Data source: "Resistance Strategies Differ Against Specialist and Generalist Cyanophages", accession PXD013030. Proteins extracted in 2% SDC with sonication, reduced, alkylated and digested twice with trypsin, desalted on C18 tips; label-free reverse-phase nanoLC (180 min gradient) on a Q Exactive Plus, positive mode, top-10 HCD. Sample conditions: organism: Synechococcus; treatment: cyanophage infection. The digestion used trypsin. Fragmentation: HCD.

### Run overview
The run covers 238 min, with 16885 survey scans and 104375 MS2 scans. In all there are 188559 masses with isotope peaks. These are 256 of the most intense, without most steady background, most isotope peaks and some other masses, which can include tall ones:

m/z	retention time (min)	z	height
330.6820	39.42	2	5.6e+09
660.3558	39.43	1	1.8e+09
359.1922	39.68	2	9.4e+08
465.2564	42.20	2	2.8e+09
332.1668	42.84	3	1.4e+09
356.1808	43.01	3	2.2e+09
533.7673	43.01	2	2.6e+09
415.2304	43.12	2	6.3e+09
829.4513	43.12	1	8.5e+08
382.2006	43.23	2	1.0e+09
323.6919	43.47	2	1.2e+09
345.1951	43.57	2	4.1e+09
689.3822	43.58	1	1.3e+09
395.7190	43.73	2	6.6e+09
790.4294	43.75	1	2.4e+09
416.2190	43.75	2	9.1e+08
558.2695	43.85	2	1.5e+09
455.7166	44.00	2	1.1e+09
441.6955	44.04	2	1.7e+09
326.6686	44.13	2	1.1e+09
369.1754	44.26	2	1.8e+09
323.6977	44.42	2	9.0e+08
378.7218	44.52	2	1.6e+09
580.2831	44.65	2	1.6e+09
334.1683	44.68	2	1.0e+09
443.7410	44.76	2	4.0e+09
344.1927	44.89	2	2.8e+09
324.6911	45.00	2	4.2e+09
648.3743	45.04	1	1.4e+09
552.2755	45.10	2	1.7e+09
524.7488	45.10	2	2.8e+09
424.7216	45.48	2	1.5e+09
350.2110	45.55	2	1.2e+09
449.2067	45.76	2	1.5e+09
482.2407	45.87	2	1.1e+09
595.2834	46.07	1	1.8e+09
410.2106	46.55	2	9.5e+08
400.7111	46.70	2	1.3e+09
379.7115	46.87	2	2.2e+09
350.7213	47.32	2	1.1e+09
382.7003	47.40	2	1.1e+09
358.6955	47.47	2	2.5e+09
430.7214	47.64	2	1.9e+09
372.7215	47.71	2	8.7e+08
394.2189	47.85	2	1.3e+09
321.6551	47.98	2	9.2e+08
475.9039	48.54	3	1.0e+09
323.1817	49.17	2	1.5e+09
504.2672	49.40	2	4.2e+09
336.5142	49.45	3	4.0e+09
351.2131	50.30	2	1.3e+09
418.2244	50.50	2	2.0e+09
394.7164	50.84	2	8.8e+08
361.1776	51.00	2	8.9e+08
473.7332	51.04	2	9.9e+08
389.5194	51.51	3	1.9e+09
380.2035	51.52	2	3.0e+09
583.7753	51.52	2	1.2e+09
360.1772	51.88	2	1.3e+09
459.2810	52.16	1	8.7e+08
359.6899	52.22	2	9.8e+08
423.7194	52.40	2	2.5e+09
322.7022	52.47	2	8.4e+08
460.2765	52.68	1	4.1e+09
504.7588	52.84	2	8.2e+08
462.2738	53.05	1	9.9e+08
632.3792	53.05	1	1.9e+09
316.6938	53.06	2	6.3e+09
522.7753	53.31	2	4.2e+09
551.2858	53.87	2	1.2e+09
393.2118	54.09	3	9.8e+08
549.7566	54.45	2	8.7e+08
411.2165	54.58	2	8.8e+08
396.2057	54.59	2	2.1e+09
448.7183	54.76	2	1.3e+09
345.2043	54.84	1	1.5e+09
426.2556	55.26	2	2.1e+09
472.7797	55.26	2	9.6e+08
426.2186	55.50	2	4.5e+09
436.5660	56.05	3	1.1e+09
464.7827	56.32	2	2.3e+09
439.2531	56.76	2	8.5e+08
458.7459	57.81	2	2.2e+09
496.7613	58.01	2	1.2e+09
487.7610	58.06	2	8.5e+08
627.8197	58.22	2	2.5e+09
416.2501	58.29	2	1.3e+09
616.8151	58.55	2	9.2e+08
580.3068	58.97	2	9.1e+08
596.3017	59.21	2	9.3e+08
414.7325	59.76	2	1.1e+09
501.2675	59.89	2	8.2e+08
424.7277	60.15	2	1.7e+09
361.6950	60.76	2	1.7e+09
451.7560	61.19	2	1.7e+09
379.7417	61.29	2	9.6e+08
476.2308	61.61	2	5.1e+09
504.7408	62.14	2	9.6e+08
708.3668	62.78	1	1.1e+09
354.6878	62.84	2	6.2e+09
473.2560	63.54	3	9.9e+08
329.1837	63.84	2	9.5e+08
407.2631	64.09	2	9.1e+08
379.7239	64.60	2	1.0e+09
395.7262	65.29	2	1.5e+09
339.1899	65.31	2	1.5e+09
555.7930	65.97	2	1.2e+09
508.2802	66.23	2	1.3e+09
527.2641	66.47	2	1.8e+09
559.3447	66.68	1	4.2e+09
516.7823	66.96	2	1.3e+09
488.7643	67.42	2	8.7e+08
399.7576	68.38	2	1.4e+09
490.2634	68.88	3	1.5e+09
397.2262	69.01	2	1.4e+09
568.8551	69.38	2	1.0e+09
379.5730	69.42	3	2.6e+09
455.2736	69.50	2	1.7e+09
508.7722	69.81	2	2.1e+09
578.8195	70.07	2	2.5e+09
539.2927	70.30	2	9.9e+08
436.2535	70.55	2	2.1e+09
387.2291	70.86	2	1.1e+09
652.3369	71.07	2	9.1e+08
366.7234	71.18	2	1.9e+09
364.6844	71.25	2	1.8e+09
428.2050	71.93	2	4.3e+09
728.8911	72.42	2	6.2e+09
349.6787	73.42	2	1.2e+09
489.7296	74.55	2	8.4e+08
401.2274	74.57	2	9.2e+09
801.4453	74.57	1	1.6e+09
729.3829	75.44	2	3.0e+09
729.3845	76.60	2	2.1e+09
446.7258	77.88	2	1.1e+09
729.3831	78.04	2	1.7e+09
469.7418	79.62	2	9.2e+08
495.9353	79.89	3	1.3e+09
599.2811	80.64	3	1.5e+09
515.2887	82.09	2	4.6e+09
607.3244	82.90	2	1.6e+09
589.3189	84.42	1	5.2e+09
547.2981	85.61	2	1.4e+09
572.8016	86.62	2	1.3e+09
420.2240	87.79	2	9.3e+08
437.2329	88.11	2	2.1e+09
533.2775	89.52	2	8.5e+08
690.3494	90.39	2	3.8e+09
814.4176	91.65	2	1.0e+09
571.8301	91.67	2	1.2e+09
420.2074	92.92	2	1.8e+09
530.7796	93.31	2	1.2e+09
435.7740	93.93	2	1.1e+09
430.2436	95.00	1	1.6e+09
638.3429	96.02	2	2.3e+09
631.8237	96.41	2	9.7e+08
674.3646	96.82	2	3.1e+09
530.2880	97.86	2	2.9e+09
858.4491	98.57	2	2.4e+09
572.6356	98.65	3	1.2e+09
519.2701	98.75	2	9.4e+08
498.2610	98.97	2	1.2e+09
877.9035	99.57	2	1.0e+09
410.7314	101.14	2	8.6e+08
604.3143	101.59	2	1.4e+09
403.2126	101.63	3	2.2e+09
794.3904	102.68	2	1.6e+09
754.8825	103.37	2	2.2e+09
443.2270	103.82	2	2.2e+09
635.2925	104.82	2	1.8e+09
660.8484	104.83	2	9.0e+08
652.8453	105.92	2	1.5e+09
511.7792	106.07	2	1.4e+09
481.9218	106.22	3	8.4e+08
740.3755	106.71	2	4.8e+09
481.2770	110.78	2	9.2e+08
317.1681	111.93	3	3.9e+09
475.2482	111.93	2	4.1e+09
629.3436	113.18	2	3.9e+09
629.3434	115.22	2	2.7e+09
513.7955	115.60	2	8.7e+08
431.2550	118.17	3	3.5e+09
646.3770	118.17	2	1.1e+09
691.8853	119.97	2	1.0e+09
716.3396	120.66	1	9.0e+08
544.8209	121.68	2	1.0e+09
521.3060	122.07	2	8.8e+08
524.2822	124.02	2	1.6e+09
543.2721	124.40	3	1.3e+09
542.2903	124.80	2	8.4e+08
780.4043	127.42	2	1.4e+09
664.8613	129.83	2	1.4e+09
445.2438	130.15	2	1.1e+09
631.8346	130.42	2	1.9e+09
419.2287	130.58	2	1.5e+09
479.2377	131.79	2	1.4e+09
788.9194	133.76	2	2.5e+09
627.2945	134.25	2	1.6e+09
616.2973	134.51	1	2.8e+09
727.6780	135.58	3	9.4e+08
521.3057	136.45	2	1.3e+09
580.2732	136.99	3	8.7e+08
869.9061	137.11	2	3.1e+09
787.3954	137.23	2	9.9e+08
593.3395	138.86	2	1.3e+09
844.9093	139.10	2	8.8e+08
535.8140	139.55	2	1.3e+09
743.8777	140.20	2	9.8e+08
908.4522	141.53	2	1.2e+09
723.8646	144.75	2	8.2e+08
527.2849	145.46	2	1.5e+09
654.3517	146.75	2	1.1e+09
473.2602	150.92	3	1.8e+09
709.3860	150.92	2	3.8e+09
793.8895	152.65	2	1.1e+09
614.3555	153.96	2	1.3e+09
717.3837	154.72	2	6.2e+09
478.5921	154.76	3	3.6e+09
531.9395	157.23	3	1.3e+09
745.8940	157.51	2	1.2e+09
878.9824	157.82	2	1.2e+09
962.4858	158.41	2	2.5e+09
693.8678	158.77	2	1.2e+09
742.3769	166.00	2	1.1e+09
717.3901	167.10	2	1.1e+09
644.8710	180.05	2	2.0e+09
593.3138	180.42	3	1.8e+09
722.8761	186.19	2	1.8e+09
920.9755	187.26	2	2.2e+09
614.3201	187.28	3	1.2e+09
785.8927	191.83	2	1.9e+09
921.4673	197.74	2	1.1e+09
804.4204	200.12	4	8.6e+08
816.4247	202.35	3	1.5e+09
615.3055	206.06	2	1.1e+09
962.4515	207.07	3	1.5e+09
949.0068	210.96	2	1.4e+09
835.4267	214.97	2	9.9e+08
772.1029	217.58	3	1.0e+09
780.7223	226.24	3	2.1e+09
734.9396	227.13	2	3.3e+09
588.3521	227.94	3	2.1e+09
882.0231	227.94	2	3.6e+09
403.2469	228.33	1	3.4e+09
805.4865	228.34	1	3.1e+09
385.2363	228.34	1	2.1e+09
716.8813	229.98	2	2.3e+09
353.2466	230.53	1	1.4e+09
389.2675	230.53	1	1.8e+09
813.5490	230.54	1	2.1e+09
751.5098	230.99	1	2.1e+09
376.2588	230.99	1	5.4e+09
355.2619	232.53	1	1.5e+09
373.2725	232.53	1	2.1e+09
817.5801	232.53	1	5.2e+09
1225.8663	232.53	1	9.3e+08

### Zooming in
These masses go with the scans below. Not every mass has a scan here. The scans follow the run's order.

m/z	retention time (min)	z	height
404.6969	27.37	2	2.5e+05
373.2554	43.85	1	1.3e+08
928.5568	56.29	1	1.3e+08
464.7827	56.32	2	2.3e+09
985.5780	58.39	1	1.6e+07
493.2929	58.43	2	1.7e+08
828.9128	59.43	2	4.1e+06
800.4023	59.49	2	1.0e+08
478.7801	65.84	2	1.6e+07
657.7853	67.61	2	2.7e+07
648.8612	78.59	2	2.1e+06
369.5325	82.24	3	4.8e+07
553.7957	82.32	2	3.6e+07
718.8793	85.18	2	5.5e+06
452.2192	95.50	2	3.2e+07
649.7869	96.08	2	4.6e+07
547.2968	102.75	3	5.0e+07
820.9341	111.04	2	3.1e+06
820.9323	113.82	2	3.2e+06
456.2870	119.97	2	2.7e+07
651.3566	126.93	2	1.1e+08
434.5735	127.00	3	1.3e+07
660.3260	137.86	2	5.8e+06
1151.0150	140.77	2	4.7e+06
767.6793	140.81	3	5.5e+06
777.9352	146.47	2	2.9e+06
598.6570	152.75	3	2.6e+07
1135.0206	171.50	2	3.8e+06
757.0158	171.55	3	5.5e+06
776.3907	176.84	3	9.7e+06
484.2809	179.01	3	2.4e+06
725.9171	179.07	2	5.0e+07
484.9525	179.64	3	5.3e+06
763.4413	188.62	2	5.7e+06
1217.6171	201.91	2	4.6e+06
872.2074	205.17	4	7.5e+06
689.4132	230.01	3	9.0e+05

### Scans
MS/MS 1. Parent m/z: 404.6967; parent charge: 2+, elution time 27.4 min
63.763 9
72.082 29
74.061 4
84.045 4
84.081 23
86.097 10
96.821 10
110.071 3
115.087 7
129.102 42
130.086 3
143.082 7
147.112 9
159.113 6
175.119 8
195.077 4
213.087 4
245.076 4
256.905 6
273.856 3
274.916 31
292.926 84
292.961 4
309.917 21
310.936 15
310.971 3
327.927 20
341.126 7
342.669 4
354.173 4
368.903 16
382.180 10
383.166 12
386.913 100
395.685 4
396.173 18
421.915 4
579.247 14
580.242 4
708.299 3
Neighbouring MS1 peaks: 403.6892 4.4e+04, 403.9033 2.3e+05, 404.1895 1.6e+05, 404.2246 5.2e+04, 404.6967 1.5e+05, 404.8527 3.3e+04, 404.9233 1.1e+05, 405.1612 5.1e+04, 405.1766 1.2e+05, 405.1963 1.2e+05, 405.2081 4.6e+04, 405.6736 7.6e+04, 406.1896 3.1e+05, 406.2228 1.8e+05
Candidate peptides: {"TKGDMEK": 0.90}
Peak annotations: a_1 (74.061), immonium E-H2O (84.045), immonium K-NH3 (84.081), y_1-H2O (129.102), y_1-NH3 (130.086), y_1 (147.112), y_6(2+) (354.173), p-H2O(2+) (395.685), y_5 (579.247)

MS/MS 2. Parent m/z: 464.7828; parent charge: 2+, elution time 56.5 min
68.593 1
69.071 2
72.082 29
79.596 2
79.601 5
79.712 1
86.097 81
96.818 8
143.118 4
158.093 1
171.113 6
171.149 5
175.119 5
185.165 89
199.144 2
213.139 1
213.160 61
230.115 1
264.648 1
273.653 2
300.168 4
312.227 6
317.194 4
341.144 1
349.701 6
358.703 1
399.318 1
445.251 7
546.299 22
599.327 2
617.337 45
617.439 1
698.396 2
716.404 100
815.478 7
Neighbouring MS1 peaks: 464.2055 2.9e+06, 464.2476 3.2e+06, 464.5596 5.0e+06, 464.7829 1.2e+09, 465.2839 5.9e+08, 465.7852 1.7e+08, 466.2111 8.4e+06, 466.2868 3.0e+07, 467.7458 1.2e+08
Candidate peptides: {"IVVATQAAR": 0.99}
Peak annotations: immonium V (72.082), immonium L/I (86.097), int. VA-CO (143.118), y_1-NH3 (158.093), int. VA (171.113), int. VV-CO (171.149), y_1 (175.119), a_2 (185.165), int. VV (199.144), b_2 (213.160), int. TQ (230.115), y_5-H2O(2+) (264.648), y_5(2+) (273.653), y_3-NH3 (300.168), b_3 (312.227), y_3 (317.194), y_7-H2O(2+) (349.701), y_7(2+) (358.703), y_4 (445.251), y_5 (546.299), y_6-H2O (599.327), y_6 (617.337), y_7-H2O (698.396), y_7 (716.404), y_8 (815.478)

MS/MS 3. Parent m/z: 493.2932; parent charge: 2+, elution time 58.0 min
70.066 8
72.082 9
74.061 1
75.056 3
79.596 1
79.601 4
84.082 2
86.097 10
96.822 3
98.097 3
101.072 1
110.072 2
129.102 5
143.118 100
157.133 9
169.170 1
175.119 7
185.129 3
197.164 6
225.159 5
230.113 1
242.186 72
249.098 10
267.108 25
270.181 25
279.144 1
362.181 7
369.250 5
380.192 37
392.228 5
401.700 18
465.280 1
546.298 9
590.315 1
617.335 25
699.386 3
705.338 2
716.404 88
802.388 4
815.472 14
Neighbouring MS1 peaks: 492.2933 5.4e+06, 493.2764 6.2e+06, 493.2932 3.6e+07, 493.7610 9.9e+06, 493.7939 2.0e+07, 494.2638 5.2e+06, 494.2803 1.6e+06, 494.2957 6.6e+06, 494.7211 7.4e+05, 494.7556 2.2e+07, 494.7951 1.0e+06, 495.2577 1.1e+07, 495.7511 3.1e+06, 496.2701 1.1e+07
Compared with scan 2, this peptide measures about 57.02 Da heavier. Shared peaks include scan 2's y_1, y_5, y_6, y_7 and y_8. Shifted by that mass: scan 2's b_2 to 270.181, b_3 to 369.250.
Candidate peptides: {"(+57.02)-IVVATQAAR": 0.85}
Peak annotations: immonium V (72.082), immonium T (74.061), immonium L/I (86.097), immonium Q (101.072), a_1 (143.118), y_1 (175.119), int. TQ (230.113), a_2 (242.186), b_2 (270.181), b_3 (369.250), y_5 (546.298), y_6 (617.335), y_7 (716.404), y_8 (815.472)

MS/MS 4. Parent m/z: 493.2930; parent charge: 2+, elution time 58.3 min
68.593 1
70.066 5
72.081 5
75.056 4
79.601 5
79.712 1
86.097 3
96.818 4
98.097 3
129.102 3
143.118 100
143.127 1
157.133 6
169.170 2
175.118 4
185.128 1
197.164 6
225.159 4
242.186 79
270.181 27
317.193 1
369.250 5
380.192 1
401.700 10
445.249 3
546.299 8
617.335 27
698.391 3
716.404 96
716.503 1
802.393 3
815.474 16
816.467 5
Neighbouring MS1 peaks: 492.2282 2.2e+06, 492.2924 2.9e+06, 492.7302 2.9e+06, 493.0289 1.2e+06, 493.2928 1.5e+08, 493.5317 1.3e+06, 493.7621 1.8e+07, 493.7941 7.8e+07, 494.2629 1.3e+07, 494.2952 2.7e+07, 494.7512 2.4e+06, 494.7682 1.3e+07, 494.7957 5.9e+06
The same precursor as scan 3 and at about the same time. The peaks in common include that scan's b_2, b_3, y_1, y_5, y_6, y_7 and y_8.
Candidate peptides: {"(+57.02)-IVVATQAAR": 0.80}
Peak annotations: immonium V (72.081), immonium L/I (86.097), a_1 (143.118), y_1 (175.118), a_2 (242.186), b_2 (270.181), y_3 (317.193), b_3 (369.250), y_4 (445.249), y_5 (546.299), y_6 (617.335), y_7-H2O (698.391), y_7 (716.404), y_8 (815.474)

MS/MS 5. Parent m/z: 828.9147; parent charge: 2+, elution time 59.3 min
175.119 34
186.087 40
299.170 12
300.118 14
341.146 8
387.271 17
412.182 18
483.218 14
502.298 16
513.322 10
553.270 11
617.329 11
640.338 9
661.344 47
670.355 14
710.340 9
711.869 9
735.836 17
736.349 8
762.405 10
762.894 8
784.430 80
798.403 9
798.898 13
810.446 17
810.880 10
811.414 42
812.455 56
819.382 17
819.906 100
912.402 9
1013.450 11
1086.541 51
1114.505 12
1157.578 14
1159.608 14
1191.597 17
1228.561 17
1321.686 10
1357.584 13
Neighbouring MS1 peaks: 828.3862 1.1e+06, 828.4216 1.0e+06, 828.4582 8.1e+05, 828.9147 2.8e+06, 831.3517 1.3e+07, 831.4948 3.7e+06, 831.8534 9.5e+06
Candidate peptides: {"QTQAAAPVAASAEE(+57.02)QK": 0.20, "QTQAAAPVAASAE(+57.02)EQK": 0.20}
Peak annotations (top candidate): b_3-NH3 (341.146), b_4-NH3 (412.182), b_5-NH3 (483.218), b_6-H2O (553.270), y_7 (819.382), p-H2O(2+) (819.906), y_10 (1086.541), y_11 (1157.578)

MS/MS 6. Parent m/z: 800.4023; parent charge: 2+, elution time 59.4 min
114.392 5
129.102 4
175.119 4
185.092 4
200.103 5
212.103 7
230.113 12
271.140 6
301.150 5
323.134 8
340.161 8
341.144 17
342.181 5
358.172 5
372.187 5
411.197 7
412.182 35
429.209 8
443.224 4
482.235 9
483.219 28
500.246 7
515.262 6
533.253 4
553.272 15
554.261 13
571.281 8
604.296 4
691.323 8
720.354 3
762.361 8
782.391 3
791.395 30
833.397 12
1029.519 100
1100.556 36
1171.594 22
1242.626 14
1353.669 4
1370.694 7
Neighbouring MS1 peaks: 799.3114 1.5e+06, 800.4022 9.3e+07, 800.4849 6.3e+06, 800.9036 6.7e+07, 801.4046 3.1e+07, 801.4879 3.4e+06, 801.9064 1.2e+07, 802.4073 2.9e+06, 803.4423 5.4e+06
Candidate peptides: {"QTQAAAPVAASAEEQK": 0.99}
Peak annotations: y_1-H2O (129.102), int. QA (200.103), b_2-H2O (212.103), b_2 (230.113), int. QAA (271.140), int. TQA (301.150), b_3-H2O (340.161), b_3-NH3 (341.144), b_3 (358.172), int. TQAA (372.187), b_4-H2O (411.197), b_4-NH3 (412.182), b_4 (429.209), b_5-H2O (482.235), b_5-NH3 (483.219), b_5 (500.246), y_10(2+) (515.262), y_4 (533.253), b_6-H2O (553.272), b_6-NH3 (554.261), b_6 (571.281), y_5 (604.296), y_6 (691.323), y_7 (762.361), p-H2O(2+) (791.395), y_8 (833.397), y_10 (1029.519), y_11 (1100.556), y_12 (1171.594), y_13 (1242.626), y_14-NH3 (1353.669), y_14 (1370.694)

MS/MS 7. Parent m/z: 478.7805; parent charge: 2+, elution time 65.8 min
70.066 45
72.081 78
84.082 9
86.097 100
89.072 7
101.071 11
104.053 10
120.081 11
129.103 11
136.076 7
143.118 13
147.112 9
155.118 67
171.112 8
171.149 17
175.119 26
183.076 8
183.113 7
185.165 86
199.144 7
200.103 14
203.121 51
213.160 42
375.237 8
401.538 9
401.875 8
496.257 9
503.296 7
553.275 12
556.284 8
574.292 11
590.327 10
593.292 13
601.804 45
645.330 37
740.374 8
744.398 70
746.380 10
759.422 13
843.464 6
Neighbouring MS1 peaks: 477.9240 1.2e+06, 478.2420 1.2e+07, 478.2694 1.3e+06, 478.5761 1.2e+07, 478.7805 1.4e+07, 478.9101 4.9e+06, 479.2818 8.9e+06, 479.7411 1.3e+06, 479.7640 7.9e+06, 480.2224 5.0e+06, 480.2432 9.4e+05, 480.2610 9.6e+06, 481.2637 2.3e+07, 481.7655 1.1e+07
Relative to scan 2, this peptide measures about 28.00 Da heavier. Recurring here: scan 2's b_2 and y_1. Shifted by that mass: that scan's y_5 to 574.292, y_6 to 645.330, y_7 to 744.398, y_8 to 843.464.
Candidate peptides: {"IVVAT(+27.99)QAAR": 0.85}
Peak annotations: immonium V (72.081), immonium L/I (86.097), immonium Q (101.071), int. VA-CO (143.118), int. VA (171.112), int. VV-CO (171.149), y_1 (175.119), a_2 (185.165), int. VV (199.144), int. QA (200.103), b_2 (213.160), y_5-H2O (556.284), y_5 (574.292), y_6 (645.330), y_7 (744.398), y_8 (843.464)

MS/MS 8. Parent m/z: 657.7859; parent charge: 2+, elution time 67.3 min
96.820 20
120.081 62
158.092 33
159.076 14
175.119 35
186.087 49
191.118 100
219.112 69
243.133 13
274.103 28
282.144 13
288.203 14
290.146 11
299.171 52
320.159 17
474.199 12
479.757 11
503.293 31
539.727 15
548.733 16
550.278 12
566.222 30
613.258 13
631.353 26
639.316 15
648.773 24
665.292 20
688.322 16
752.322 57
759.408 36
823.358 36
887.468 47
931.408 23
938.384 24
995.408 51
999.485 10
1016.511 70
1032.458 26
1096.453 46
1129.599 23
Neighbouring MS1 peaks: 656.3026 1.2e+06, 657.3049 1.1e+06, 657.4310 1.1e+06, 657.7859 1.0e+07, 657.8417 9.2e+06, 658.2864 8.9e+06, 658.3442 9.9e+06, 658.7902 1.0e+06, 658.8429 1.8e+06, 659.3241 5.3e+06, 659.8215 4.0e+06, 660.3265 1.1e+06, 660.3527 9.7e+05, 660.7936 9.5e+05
Candidate peptides: {"AFTGDASVM(+15.99)EDR": 0.99}
Peak annotations: immonium F (120.081), y_1-NH3 (158.092), int. TG (159.076), y_1 (175.119), a_2 (191.118), b_2 (219.112), int. TGD (274.103), y_2 (290.146), b_3 (320.159), b_5-H2O (474.199), y_10-H2O(2+) (539.727), y_10(2+) (548.733), y_4 (566.222), y_11-H2O(2+) (613.258), p-H2O(2+) (648.773), y_5 (665.292), y_6-CH4SO (688.322), y_6 (752.322), y_7 (823.358), y_9-CH4SO (931.408), y_8 (938.384), y_9 (995.408), y_10-CH4SO (1032.458), y_10 (1096.453)

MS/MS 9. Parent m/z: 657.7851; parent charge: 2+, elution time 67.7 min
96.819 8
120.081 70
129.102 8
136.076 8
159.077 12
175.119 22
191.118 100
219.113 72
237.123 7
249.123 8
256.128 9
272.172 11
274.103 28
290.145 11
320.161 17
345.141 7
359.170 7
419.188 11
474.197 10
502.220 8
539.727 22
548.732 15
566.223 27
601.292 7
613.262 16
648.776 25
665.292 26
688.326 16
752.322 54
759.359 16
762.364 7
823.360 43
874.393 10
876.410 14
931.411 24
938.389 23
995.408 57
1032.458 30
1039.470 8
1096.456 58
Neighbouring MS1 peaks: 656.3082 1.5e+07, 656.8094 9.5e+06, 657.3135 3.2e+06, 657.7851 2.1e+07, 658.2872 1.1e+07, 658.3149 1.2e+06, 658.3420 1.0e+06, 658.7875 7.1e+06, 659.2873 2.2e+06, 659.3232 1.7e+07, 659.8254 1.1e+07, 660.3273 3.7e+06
Same precursor as scan 8 and at about the same time. Recurring here: that scan's y_4, y_5, y_6, y_7, y_8, y_9, y_10 and y_10(2+).
Candidate peptides: {"AFTGDASVM(+15.99)EDR": 0.99}
Peak annotations: immonium F (120.081), int. TG (159.077), y_1 (175.119), a_2 (191.118), b_2 (219.113), int. FT (249.123), int. TGD (274.103), y_2 (290.145), b_3 (320.161), int. TGDA (345.141), b_4-H2O (359.170), y_3 (419.188), b_5-H2O (474.197), y_10-H2O(2+) (539.727), y_10(2+) (548.732), y_4 (566.223), y_5-CH4SO (601.292), y_11-H2O(2+) (613.262), p-H2O(2+) (648.776), y_5 (665.292), y_6-CH4SO (688.326), y_6 (752.322), y_7-CH4SO (759.359), y_7 (823.360), y_8-CH4SO (874.393), y_9-CH4SO (931.411), y_8 (938.389), y_9 (995.408), y_10-CH4SO (1032.458), y_10 (1096.456)

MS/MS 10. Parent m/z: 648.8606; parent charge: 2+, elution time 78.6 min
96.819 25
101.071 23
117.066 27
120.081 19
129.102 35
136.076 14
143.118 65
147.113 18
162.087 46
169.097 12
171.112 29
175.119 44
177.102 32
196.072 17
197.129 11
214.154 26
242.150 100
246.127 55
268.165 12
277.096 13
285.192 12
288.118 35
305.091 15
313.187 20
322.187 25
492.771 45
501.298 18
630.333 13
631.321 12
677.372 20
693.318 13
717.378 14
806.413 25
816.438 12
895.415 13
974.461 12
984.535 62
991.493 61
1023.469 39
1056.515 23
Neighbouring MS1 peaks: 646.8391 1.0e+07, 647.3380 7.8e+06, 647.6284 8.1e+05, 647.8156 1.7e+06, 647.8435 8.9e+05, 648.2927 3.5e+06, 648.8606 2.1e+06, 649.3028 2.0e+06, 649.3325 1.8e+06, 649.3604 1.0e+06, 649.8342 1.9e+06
Candidate peptides: {"AVAAPAVSQ(+0.98)PVASK": 0.95}
Peak annotations: y_1-H2O (129.102), a_2 (143.118), y_1 (147.113), b_2 (171.112), a_3 (214.154), b_3 (242.150), int. PAV (268.165), a_4 (285.192), b_4 (313.187), y_10(2+) (492.771), y_5 (501.298), y_7 (717.378), y_8 (816.438), y_10 (984.535)

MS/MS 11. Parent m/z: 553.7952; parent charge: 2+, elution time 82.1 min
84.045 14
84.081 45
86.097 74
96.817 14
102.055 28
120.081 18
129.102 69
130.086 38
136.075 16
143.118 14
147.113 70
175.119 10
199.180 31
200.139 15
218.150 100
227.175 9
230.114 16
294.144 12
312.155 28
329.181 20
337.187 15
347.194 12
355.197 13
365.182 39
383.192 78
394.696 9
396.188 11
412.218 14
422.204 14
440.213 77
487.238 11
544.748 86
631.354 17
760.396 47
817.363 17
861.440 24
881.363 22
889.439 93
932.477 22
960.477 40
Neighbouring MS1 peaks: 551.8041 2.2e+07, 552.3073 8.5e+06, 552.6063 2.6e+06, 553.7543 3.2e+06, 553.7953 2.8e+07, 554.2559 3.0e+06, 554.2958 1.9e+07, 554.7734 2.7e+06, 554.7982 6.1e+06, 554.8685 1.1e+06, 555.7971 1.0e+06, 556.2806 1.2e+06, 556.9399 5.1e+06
Candidate peptides: {"VRDLFEEAK": 0.99}
Peak annotations: immonium E-H2O (84.045), immonium K-NH3 (84.081), immonium L/I (86.097), immonium E (102.055), immonium F (120.081), y_1-H2O (129.102), y_1-NH3 (130.086), y_1 (147.113), y_2-H2O (200.139), y_2 (218.150), y_5(2+) (312.155), y_3-H2O (329.181), y_3 (347.194), b_5 (631.354), b_6 (760.396), a_7 (861.440), b_7 (889.439), a_8 (932.477), b_8 (960.477)

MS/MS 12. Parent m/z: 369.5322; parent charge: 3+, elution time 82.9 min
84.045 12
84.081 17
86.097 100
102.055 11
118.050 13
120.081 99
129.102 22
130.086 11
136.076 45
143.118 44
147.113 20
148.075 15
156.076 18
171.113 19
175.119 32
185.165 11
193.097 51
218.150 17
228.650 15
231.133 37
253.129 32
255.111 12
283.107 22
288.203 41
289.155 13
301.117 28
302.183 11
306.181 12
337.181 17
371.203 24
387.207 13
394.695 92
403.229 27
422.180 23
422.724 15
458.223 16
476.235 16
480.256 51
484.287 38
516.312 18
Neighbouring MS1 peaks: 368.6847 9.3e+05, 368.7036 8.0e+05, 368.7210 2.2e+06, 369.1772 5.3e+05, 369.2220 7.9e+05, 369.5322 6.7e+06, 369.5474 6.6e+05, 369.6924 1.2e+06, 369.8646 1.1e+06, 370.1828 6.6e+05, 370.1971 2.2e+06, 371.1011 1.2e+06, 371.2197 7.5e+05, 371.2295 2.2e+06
Candidate peptides: {"VRDLFEEAK": 0.99}
Peak annotations: immonium E-H2O (84.045), immonium K-NH3 (84.081), immonium L/I (86.097), immonium E (102.055), b_2-NH3(2+) (120.081), y_1-H2O (129.102), y_1-NH3 (130.086), y_1 (147.113), y_2 (218.150), b_3 (371.203), y_4-H2O (458.223), y_4 (476.235), b_4 (484.287)

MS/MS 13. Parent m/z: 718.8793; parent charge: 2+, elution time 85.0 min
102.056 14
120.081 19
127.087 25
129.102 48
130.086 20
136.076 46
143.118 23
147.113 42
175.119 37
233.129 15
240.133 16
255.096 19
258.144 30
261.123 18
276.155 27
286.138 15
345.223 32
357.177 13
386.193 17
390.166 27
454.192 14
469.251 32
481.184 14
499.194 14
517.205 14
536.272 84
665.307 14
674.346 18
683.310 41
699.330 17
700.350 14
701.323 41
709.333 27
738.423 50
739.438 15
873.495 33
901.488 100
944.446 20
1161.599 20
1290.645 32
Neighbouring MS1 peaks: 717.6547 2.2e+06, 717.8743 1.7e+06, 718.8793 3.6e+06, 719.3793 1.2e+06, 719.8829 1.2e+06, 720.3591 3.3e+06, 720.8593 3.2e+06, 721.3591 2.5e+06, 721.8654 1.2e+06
Candidate peptides: not identified

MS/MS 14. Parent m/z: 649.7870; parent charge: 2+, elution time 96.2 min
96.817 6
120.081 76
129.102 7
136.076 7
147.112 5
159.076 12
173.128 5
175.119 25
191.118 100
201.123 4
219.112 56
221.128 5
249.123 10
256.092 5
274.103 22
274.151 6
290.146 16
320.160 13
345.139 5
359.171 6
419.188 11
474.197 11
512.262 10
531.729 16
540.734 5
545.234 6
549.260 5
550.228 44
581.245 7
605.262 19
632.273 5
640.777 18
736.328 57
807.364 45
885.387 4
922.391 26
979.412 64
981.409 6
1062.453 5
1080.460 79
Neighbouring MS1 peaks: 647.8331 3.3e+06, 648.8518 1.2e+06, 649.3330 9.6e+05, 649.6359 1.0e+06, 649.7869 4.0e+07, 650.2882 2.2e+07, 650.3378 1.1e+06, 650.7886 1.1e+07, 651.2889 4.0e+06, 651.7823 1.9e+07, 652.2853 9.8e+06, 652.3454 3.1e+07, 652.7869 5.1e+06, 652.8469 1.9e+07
Compared with scan 9, the neutral mass is about 16.00 Da lighter. Recurring here: that scan's b_2, b_3, y_1, y_2 and y_3. Shifted by that mass: that scan's y_4 to 550.228, y_6 to 736.328, y_7 to 807.364, y_8 to 922.391, y_9 to 979.412.
Candidate peptides: {"AFTGDASVMEDR": 0.99}
Peak annotations: immonium F (120.081), int. TG (159.076), y_1 (175.119), a_2 (191.118), b_2 (219.112), int. FT-CO (221.128), int. FT (249.123), int. TGD-H2O (256.092), int. TGD (274.103), y_2 (290.146), b_3 (320.160), int. TGDA (345.139), b_4-H2O (359.171), y_3 (419.188), b_5-H2O (474.197), y_10-H2O(2+) (531.729), y_10(2+) (540.734), b_6-H2O (545.234), y_4 (550.228), y_11-H2O(2+) (605.262), p-H2O(2+) (640.777), y_6 (736.328), y_7 (807.364), y_8 (922.391), y_9 (979.412), y_10-H2O (1062.453), y_10 (1080.460)

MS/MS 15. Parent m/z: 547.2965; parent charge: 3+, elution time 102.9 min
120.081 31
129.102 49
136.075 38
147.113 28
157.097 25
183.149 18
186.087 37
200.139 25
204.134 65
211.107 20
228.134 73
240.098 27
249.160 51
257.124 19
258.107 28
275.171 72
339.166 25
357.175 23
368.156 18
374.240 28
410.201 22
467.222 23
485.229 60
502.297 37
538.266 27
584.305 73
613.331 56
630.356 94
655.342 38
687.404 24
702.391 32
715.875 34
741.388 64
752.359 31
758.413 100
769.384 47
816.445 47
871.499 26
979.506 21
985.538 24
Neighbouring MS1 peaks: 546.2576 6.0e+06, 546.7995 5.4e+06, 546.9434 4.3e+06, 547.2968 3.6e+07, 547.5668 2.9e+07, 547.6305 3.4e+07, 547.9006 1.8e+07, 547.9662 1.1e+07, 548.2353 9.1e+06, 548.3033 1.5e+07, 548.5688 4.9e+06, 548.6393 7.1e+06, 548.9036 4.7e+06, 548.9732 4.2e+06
Candidate peptides: {"VQEQVANIQQQVAGK": 0.99}
Peak annotations: y_1-H2O (129.102), y_1 (147.113), int. AN (186.087), a_2 (200.139), y_2 (204.134), b_2-NH3 (211.107), b_2 (228.134), int. QE-H2O (240.098), int. QQ (257.124), int. QE (258.107), y_3 (275.171), b_3-H2O (339.166), b_3 (357.175), y_4 (374.240), b_4-H2O (467.222), b_4 (485.229), y_5 (502.297), b_5 (584.305), y_6-NH3 (613.331), y_6 (630.356), b_6 (655.342), y_7-NH3 (741.388), b_7-NH3 (752.359), y_7 (758.413), b_7 (769.384), y_8 (871.499), y_9 (985.538)

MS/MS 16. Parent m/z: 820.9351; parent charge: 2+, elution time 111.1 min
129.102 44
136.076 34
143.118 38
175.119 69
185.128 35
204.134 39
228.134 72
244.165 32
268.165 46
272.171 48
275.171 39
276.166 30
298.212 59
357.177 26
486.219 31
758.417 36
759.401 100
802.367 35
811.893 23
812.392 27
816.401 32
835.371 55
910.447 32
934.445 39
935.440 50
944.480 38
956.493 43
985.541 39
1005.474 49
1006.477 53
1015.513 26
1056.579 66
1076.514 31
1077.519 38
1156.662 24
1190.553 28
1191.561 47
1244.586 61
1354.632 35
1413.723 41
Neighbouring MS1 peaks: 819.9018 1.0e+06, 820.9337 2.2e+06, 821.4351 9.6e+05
Relative to scan 15, the neutral mass is about 0.99 Da heavier. The peaks in common include that scan's b_2, b_3, y_2, y_3, y_7 and y_9. Shifted by that mass: scan 15's b_4 to 486.219.
Candidate peptides: {"VQEQ(+0.98)VANIQQQVAGK": 0.99}
Peak annotations: y_1-H2O (129.102), y_2 (204.134), b_2 (228.134), y_3 (275.171), b_3 (357.177), b_4 (486.219), y_7 (758.417), y_9 (985.541), y_10 (1056.579), y_13 (1413.723)

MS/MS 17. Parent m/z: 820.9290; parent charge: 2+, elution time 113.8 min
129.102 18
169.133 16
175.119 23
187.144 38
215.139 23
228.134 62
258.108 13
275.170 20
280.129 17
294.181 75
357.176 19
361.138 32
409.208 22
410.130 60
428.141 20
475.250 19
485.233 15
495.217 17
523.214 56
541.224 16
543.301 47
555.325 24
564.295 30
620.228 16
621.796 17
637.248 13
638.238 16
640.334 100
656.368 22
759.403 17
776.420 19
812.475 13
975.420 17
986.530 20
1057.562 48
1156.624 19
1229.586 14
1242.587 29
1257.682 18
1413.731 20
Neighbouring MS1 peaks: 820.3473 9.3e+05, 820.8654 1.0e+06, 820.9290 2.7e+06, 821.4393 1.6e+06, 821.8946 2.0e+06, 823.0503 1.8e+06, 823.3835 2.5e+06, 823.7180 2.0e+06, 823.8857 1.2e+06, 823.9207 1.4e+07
Candidate peptides: {"VQEQVANIQQ(+0.98)QVAGK": 0.35, "VQEQVANIQ(+0.98)QQVAGK": 0.35, "VQEQVANIQQQ(+0.98)VAGK": 0.25}
Peak annotations (top candidate): y_1-H2O (129.102), b_2 (228.134), y_3 (275.170), b_3 (357.176), b_4 (485.233), y_7 (759.403), y_9 (986.530), y_10 (1057.562), y_11 (1156.624), y_13 (1413.731)

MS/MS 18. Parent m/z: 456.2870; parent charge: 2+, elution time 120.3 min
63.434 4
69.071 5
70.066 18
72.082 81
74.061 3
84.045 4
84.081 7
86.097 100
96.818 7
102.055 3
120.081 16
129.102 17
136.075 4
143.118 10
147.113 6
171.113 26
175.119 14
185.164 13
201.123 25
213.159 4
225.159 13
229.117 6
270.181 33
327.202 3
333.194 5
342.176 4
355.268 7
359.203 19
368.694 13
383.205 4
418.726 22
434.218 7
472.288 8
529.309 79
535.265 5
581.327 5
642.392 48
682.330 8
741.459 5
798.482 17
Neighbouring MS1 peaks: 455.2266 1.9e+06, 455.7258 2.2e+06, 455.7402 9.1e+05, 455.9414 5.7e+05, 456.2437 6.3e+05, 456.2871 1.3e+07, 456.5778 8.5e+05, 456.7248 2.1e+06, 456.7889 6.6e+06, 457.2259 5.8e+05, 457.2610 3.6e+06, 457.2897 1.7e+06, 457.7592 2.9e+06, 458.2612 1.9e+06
Candidate peptides: {"IGVIGLPSR": 0.99}
Peak annotations: immonium P (70.066), immonium V (72.082), immonium L/I (86.097), a_2 (143.118), b_2 (171.113), y_1 (175.119), int. VI-CO (185.164), int. VI (213.159), b_3 (270.181), int. GVIG (327.202), y_3-NH3 (342.176), y_3 (359.203), y_4 (472.288), y_5 (529.309), y_6 (642.392), y_7 (741.459), y_8 (798.482)

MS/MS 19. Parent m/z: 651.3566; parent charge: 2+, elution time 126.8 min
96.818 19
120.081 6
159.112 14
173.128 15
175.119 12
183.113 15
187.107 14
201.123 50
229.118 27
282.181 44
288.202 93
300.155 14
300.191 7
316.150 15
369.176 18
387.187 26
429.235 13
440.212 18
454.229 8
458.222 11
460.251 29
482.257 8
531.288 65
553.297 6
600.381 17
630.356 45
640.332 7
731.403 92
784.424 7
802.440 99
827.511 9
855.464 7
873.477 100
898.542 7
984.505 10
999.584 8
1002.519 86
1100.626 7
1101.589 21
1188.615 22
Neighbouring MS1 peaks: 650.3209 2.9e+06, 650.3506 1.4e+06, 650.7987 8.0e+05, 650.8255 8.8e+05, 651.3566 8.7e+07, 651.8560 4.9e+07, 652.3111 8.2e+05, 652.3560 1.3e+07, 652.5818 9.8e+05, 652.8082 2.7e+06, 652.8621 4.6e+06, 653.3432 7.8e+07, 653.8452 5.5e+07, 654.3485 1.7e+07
Candidate peptides: {"ISVEAATVAGDIR": 0.99}
Peak annotations: int. SV-CO (159.112), a_2 (173.128), y_1 (175.119), b_2-H2O (183.113), int. SV (187.107), b_2 (201.123), int. VE (229.118), b_3-H2O (282.181), y_2 (288.202), int. VEA (300.155), b_3 (300.191), int. SVE (316.150), int. SVEA (387.187), b_4 (429.235), y_4 (460.251), b_5-H2O (482.257), y_5 (531.288), b_6-H2O (553.297), y_6 (630.356), y_7 (731.403), y_8-H2O (784.424), y_8 (802.440), y_9-H2O (855.464), y_9 (873.477), y_10-H2O (984.505), y_10 (1002.519), y_11 (1101.589), y_12 (1188.615)

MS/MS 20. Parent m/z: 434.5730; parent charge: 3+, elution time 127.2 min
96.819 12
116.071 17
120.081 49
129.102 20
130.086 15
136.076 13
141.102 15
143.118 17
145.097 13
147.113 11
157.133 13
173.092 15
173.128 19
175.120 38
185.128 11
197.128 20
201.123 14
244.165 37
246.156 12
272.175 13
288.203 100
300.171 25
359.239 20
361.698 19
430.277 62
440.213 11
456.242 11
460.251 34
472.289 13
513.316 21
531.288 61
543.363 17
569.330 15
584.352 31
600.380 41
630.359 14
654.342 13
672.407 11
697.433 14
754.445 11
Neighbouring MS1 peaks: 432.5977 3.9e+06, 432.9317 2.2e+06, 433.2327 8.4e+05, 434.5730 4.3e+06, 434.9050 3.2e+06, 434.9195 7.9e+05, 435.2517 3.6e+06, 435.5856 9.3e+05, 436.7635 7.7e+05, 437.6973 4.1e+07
The same neutral mass as scan 19, in a different charge state and at about the same time. Shared peaks include scan 19's b_2, y_1, y_2, y_4, y_5 and y_6.
Candidate peptides: {"ISVEAATVAGDIR": 0.99}
Peak annotations: a_2 (173.128), y_1 (175.120), b_2 (201.123), y_2 (288.203), y_4 (460.251), y_5 (531.288), y_6 (630.359), b_7-H2O (654.342)
Likely interfering peptide: TTTTANLGIALAR [z=3] - y_2 (246.156), y_3 (359.239), y_4 (430.277), y_5 (543.363), y_6 (600.380)

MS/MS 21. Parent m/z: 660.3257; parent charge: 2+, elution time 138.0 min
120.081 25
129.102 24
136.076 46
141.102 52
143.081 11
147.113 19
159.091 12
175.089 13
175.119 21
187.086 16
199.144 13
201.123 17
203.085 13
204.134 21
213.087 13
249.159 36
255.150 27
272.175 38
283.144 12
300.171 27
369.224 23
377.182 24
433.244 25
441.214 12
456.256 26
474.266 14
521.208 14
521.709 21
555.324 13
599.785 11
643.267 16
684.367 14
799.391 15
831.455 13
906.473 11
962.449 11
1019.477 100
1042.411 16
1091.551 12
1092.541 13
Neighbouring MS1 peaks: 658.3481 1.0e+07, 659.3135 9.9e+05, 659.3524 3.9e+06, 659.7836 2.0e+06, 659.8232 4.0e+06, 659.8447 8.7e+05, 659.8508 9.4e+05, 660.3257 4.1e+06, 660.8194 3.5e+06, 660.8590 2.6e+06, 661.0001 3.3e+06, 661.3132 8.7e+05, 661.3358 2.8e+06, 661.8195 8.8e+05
Candidate peptides: {"LWGYDEVSPPR picked at isotope +1": 0.99}
Peak annotations: immonium Y (136.076), immonium W (159.091), y_1 (175.119), b_2 (300.171), y_3 (369.224), y_4 (456.256), y_5 (555.324), y_6 (684.367), y_7 (799.391), y_8 (962.449), y_9 (1019.477)

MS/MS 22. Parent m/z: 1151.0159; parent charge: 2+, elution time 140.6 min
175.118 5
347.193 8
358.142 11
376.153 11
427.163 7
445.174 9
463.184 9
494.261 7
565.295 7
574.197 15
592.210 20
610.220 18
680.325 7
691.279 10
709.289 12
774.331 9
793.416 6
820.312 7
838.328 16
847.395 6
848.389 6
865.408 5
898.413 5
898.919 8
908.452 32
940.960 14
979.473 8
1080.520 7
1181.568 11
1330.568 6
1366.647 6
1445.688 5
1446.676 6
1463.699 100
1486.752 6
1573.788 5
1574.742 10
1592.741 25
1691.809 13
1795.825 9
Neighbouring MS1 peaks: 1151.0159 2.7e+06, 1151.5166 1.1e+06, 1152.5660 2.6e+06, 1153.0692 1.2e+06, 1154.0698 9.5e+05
Candidate peptides: {"EVM(+15.99)SM(+15.99)VEPGQTTGELDAFAEK": 0.99}
Peak annotations: y_3 (347.193), b_3-H2O (358.142), b_3 (376.153), b_4-H2O (445.174), b_4 (463.184), y_4 (494.261), y_5 (565.295), b_5-H2O (592.210), b_5 (610.220), y_6 (680.325), b_6-H2O (691.279), b_6 (709.289), b_7-CH4SO (774.331), b_7 (838.328), y_9 (979.473), y_10 (1080.520), y_11 (1181.568), y_13 (1366.647), y_14-H2O (1445.688), y_14-NH3 (1446.676), y_14 (1463.699), y_15-H2O (1574.742), y_15 (1592.741), y_16 (1691.809)

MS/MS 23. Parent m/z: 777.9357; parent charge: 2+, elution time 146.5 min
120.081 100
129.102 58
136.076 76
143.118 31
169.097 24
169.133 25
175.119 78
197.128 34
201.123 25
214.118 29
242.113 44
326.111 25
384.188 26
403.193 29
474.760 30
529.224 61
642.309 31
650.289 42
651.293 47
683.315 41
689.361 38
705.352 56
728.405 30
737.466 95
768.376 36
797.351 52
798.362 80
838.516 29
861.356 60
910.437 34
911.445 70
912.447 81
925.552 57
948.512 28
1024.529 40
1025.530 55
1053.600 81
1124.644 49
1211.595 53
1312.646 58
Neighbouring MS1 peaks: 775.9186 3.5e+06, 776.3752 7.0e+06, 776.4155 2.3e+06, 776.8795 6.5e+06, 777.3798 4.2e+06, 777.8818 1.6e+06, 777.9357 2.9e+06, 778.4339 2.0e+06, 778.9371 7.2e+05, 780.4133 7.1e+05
Candidate peptides: {"VPSFAGASTPPVIVGR": 0.99}
Peak annotations: immonium F (120.081), a_2 (169.133), y_1 (175.119), b_2 (197.128), y_15(2+) (728.405), y_7 (737.466), y_8 (838.516), y_9 (925.552), y_11 (1053.600), y_12 (1124.644)

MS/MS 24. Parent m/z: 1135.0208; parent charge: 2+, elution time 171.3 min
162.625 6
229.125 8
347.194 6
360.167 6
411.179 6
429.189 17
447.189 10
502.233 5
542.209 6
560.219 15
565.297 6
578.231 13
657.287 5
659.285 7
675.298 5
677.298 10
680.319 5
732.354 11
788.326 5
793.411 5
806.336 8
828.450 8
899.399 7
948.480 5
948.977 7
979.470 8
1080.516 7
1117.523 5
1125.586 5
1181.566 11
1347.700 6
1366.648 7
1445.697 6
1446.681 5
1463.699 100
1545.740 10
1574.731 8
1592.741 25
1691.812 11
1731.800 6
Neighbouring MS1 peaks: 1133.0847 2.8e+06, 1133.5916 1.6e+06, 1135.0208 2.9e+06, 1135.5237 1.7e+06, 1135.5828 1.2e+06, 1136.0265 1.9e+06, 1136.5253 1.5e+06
Against scan 22, the neutral mass is about 31.99 Da lighter. Recurring here: that scan's y_6, y_9, y_10, y_11, y_13, y_14, y_15 and y_16. Shifted by that mass: that scan's b_5 to 578.231, b_6 to 677.298, b_7 to 806.336.
Candidate peptides: {"EVMSMVEPGQTTGELDAFAEK": 0.99}
Peak annotations: y_3 (347.194), b_4 (447.189), b_5-H2O (560.219), y_5 (565.297), b_5 (578.231), b_6-H2O (659.285), b_6 (677.298), y_6 (680.319), y_14(2+) (732.354), b_7-H2O (788.326), y_7 (793.411), b_7 (806.336), y_9 (979.470), y_10 (1080.516), y_11 (1181.566), y_13 (1366.648), y_14-H2O (1445.697), y_14-NH3 (1446.681), y_14 (1463.699), y_15-H2O (1574.731), y_15 (1592.741), y_16 (1691.812)

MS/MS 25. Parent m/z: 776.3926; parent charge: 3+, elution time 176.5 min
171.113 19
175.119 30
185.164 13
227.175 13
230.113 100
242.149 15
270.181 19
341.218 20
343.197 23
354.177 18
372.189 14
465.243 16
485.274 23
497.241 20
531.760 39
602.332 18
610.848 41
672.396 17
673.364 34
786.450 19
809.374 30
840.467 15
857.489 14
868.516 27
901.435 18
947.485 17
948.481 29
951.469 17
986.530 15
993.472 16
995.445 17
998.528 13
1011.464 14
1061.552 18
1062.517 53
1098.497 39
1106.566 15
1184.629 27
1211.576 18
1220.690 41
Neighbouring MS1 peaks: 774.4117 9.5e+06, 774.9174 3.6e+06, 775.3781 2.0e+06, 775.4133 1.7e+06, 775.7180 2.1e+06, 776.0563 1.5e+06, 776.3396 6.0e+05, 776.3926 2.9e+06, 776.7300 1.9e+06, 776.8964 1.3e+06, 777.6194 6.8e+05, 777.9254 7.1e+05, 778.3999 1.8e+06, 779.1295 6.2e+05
Candidate peptides: no peptide assigned

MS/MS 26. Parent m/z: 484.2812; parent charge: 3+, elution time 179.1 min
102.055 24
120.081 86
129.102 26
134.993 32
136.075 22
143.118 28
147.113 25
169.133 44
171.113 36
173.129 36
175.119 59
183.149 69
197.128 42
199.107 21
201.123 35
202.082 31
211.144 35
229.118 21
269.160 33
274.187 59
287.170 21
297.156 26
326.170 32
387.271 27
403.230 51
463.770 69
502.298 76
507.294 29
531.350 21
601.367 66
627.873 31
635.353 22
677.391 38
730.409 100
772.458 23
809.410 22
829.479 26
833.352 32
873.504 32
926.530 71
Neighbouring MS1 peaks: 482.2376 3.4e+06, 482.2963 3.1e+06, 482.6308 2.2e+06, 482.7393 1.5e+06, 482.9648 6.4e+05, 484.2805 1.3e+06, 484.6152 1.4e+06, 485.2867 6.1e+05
Candidate peptides: {"GGSLPLPVEVVEVR": 0.99}
Peak annotations: immonium E (102.055), int. PV-CO (169.133), int. SL-CO (173.129), y_1 (175.119), int. LP-CO (183.149), int. PV (197.128), int. SL (201.123), b_3 (202.082), int. LP (211.144), int. VE (229.118), y_2 (274.187), b_4-H2O (297.156), int. PVE (326.170), y_3 (403.230), y_8(2+) (463.770), y_4 (502.298), b_6-H2O (507.294), y_5 (601.367), y_6 (730.409), y_7 (829.479), y_8 (926.530)

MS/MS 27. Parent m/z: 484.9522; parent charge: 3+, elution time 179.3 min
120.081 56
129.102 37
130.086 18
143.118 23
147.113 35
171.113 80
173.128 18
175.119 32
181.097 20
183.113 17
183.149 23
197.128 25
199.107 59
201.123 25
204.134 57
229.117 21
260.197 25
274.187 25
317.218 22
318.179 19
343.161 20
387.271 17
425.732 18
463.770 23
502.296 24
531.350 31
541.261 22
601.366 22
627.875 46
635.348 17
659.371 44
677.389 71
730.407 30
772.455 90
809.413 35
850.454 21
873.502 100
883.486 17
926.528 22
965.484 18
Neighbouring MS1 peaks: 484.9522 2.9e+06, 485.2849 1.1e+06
Candidate peptides: {"GGSLPLPVEVVEVR picked at isotope +2": 0.85}
Peak annotations: y_1 (175.119), y_2 (274.187), y_8(2+) (463.770), y_4 (502.296), y_5 (601.366), y_6 (730.407), y_8 (926.528)

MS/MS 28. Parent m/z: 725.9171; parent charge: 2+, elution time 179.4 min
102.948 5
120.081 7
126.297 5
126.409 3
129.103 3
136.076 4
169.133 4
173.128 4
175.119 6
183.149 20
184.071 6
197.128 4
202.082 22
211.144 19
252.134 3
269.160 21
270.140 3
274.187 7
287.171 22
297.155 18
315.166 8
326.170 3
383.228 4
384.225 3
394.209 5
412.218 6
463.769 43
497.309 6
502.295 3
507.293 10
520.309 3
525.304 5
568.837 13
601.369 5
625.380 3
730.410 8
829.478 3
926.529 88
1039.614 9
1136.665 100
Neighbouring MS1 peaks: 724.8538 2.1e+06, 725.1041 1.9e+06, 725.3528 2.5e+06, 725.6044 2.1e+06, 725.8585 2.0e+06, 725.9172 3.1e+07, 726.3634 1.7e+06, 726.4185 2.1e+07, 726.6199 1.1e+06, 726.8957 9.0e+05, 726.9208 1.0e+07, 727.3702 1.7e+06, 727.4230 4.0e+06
Same neutral mass as scan 26, in a different charge state and at about the same time. Recurring here: scan 26's y_1, y_2, y_4, y_5, y_6, y_7, y_8 and y_8(2+).
Candidate peptides: {"GGSLPLPVEVVEVR": 0.99}
Peak annotations: int. PV-CO (169.133), y_1 (175.119), int. LP-CO (183.149), b_3-H2O (184.071), int. PV (197.128), b_3 (202.082), int. LP (211.144), y_2 (274.187), a_4 (287.171), b_4-H2O (297.155), b_4 (315.166), int. PVE (326.170), a_5 (384.225), b_5-H2O (394.209), b_5 (412.218), y_8(2+) (463.769), a_6 (497.309), y_4 (502.295), b_6-H2O (507.293), y_9(2+) (520.309), b_6 (525.304), y_10(2+) (568.837), y_5 (601.369), y_11(2+) (625.380), y_6 (730.410), y_7 (829.478), y_8 (926.529), y_9 (1039.614), y_10 (1136.665)

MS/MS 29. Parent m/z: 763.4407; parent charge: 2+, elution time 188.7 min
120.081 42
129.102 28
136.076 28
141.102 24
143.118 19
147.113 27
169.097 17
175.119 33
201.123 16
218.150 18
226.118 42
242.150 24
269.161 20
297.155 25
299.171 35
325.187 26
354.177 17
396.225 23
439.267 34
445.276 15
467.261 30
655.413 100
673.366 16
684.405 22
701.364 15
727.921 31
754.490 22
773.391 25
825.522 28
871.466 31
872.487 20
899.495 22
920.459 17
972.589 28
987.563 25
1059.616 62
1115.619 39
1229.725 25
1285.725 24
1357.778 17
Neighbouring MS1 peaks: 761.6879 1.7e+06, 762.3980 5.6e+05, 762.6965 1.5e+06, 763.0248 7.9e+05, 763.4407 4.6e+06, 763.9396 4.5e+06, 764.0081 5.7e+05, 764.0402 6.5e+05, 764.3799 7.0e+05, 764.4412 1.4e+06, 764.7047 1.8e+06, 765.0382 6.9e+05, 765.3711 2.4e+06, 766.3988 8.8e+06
Candidate peptides: {"APGAGLSFAVPINLAK": 0.99}
Peak annotations: immonium F (120.081), y_1-H2O (129.102), a_2 (141.102), y_1 (147.113), b_2 (169.097), y_2-NH3 (201.123), y_2 (218.150), b_3 (226.118), int. AGL (242.150), a_4 (269.161), b_4 (297.155), int. NLA (299.171), int. PIN (325.187), b_5 (354.177), int. PGAGL (396.225), a_6 (439.267), y_4 (445.276), b_6 (467.261), y_6 (655.413), a_8 (673.366), b_8 (701.364), y_15(2+) (727.921), y_8 (825.522), b_10 (871.466), y_9 (972.589), y_10 (1059.616), y_12 (1229.725), y_14 (1357.778)

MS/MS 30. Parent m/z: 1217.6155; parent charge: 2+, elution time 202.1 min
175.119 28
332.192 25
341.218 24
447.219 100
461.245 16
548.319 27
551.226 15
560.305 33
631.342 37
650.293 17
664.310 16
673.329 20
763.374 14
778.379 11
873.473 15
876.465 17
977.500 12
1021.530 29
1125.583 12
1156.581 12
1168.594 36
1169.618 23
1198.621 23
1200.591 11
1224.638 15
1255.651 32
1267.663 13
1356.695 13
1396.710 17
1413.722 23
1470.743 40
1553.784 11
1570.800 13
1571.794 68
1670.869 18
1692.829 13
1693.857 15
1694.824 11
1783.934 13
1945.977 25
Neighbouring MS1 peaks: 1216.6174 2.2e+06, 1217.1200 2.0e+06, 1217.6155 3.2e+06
Candidate peptides: no reliable match

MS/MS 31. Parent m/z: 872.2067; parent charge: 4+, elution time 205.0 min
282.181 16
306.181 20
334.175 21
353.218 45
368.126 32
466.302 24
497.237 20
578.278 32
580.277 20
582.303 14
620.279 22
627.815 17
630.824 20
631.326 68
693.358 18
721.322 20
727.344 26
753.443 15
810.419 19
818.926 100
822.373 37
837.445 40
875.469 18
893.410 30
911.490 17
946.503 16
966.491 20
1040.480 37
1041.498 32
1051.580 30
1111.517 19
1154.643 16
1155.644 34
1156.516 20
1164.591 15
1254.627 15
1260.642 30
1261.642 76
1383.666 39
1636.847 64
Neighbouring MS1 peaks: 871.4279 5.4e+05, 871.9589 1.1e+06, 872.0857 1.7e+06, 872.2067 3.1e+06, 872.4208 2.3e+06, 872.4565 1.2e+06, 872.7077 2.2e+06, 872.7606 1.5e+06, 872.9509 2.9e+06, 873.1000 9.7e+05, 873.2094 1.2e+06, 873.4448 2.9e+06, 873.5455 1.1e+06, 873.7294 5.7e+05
Candidate peptides: {"VNAGHGLTYQNVEPIAAIPGMEELNIGHTIVAR picked at isotope +1": 0.90}
Peak annotations: int. PIA (282.181), int. PIAA (353.218), int. PIAAI (466.302), b_11(2+) (578.278), b_12(2+) (627.815), b_7-H2O (631.326), y_7 (753.443), y_15-NH3(2+) (810.419), y_15(2+) (818.926), y_16(2+) (875.469), y_18(2+) (946.503), b_10 (1041.498), y_20(2+) (1051.580), b_12 (1254.627), b_13 (1383.666), y_15 (1636.847)

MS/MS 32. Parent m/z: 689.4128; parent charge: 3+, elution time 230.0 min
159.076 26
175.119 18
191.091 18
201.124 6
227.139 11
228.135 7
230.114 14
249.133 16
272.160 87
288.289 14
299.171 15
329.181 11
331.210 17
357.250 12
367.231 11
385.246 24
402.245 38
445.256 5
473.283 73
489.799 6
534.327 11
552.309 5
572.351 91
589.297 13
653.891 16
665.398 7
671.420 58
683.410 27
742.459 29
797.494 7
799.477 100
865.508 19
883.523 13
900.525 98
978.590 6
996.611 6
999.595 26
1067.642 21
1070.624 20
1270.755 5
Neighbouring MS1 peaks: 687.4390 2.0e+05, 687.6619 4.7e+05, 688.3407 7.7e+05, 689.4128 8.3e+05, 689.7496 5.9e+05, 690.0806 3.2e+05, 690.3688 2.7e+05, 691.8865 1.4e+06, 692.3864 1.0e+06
Candidate peptides: {"SALIGQLLSLAVTGAVVAAGVR": 0.99}
Peak annotations: b_2 (159.076), y_1 (175.119), int. LS (201.124), int. GAV (228.135), int. TGA (230.114), b_3 (272.160), int. IGQ (299.171), int. AVTG (329.181), y_3 (331.210), a_4 (357.250), b_4-H2O (367.231), b_4 (385.246), y_4 (402.245), y_5 (473.283), b_6-H2O (552.309), y_6 (572.351), b_7-H2O (665.398), y_7 (671.420), b_7 (683.410), y_8 (742.459), y_9 (799.477), b_9-H2O (865.508), b_9 (883.523), y_10 (900.525), b_10-H2O (978.590), b_10 (996.611), y_11 (999.595), b_11 (1067.642), y_12 (1070.624), y_14 (1270.755)

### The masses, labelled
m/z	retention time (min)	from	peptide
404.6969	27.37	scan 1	TKGDMEK
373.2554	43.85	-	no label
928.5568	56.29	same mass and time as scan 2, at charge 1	IVVATQAAR
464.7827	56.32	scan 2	IVVATQAAR
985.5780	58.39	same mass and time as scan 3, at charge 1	(+57.02)-IVVATQAAR
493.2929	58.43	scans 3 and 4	(+57.02)-IVVATQAAR
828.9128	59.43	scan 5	QTQAAAPVAASAEE(+57.02)QK (only a guess)
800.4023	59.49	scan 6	QTQAAAPVAASAEEQK
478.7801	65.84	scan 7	IVVAT(+27.99)QAAR
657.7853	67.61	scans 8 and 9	AFTGDASVM(+15.99)EDR
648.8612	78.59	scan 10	AVAAPAVSQ(+0.98)PVASK
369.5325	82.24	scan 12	VRDLFEEAK
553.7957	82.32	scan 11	VRDLFEEAK
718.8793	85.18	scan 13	no label
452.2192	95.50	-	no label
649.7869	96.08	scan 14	AFTGDASVMEDR
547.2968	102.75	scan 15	VQEQVANIQQQVAGK
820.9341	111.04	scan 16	VQEQ(+0.98)VANIQQQVAGK
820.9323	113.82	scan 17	VQEQVANIQQ(+0.98)QVAGK (site uncertain)
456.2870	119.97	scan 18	IGVIGLPSR
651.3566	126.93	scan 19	ISVEAATVAGDIR
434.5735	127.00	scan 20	ISVEAATVAGDIR
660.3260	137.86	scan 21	LWGYDEVSPPR picked at isotope +1
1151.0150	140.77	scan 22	EVM(+15.99)SM(+15.99)VEPGQTTGELDAFAEK
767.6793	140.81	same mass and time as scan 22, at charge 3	EVM(+15.99)SM(+15.99)VEPGQTTGELDAFAEK
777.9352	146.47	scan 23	VPSFAGASTPPVIVGR
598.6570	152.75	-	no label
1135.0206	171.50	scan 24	EVMSMVEPGQTTGELDAFAEK
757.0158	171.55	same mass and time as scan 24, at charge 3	EVMSMVEPGQTTGELDAFAEK
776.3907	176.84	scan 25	no label
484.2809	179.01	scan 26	GGSLPLPVEVVEVR
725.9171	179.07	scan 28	GGSLPLPVEVVEVR
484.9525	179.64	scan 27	GGSLPLPVEVVEVR picked at isotope +2
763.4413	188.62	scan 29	APGAGLSFAVPINLAK
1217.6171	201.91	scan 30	no label
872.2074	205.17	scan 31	VNAGHGLTYQNVEPIAAIPGMEELNIGHTIVAR picked at isotope +1
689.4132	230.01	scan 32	SALIGQLLSLAVTGAVVAAGVR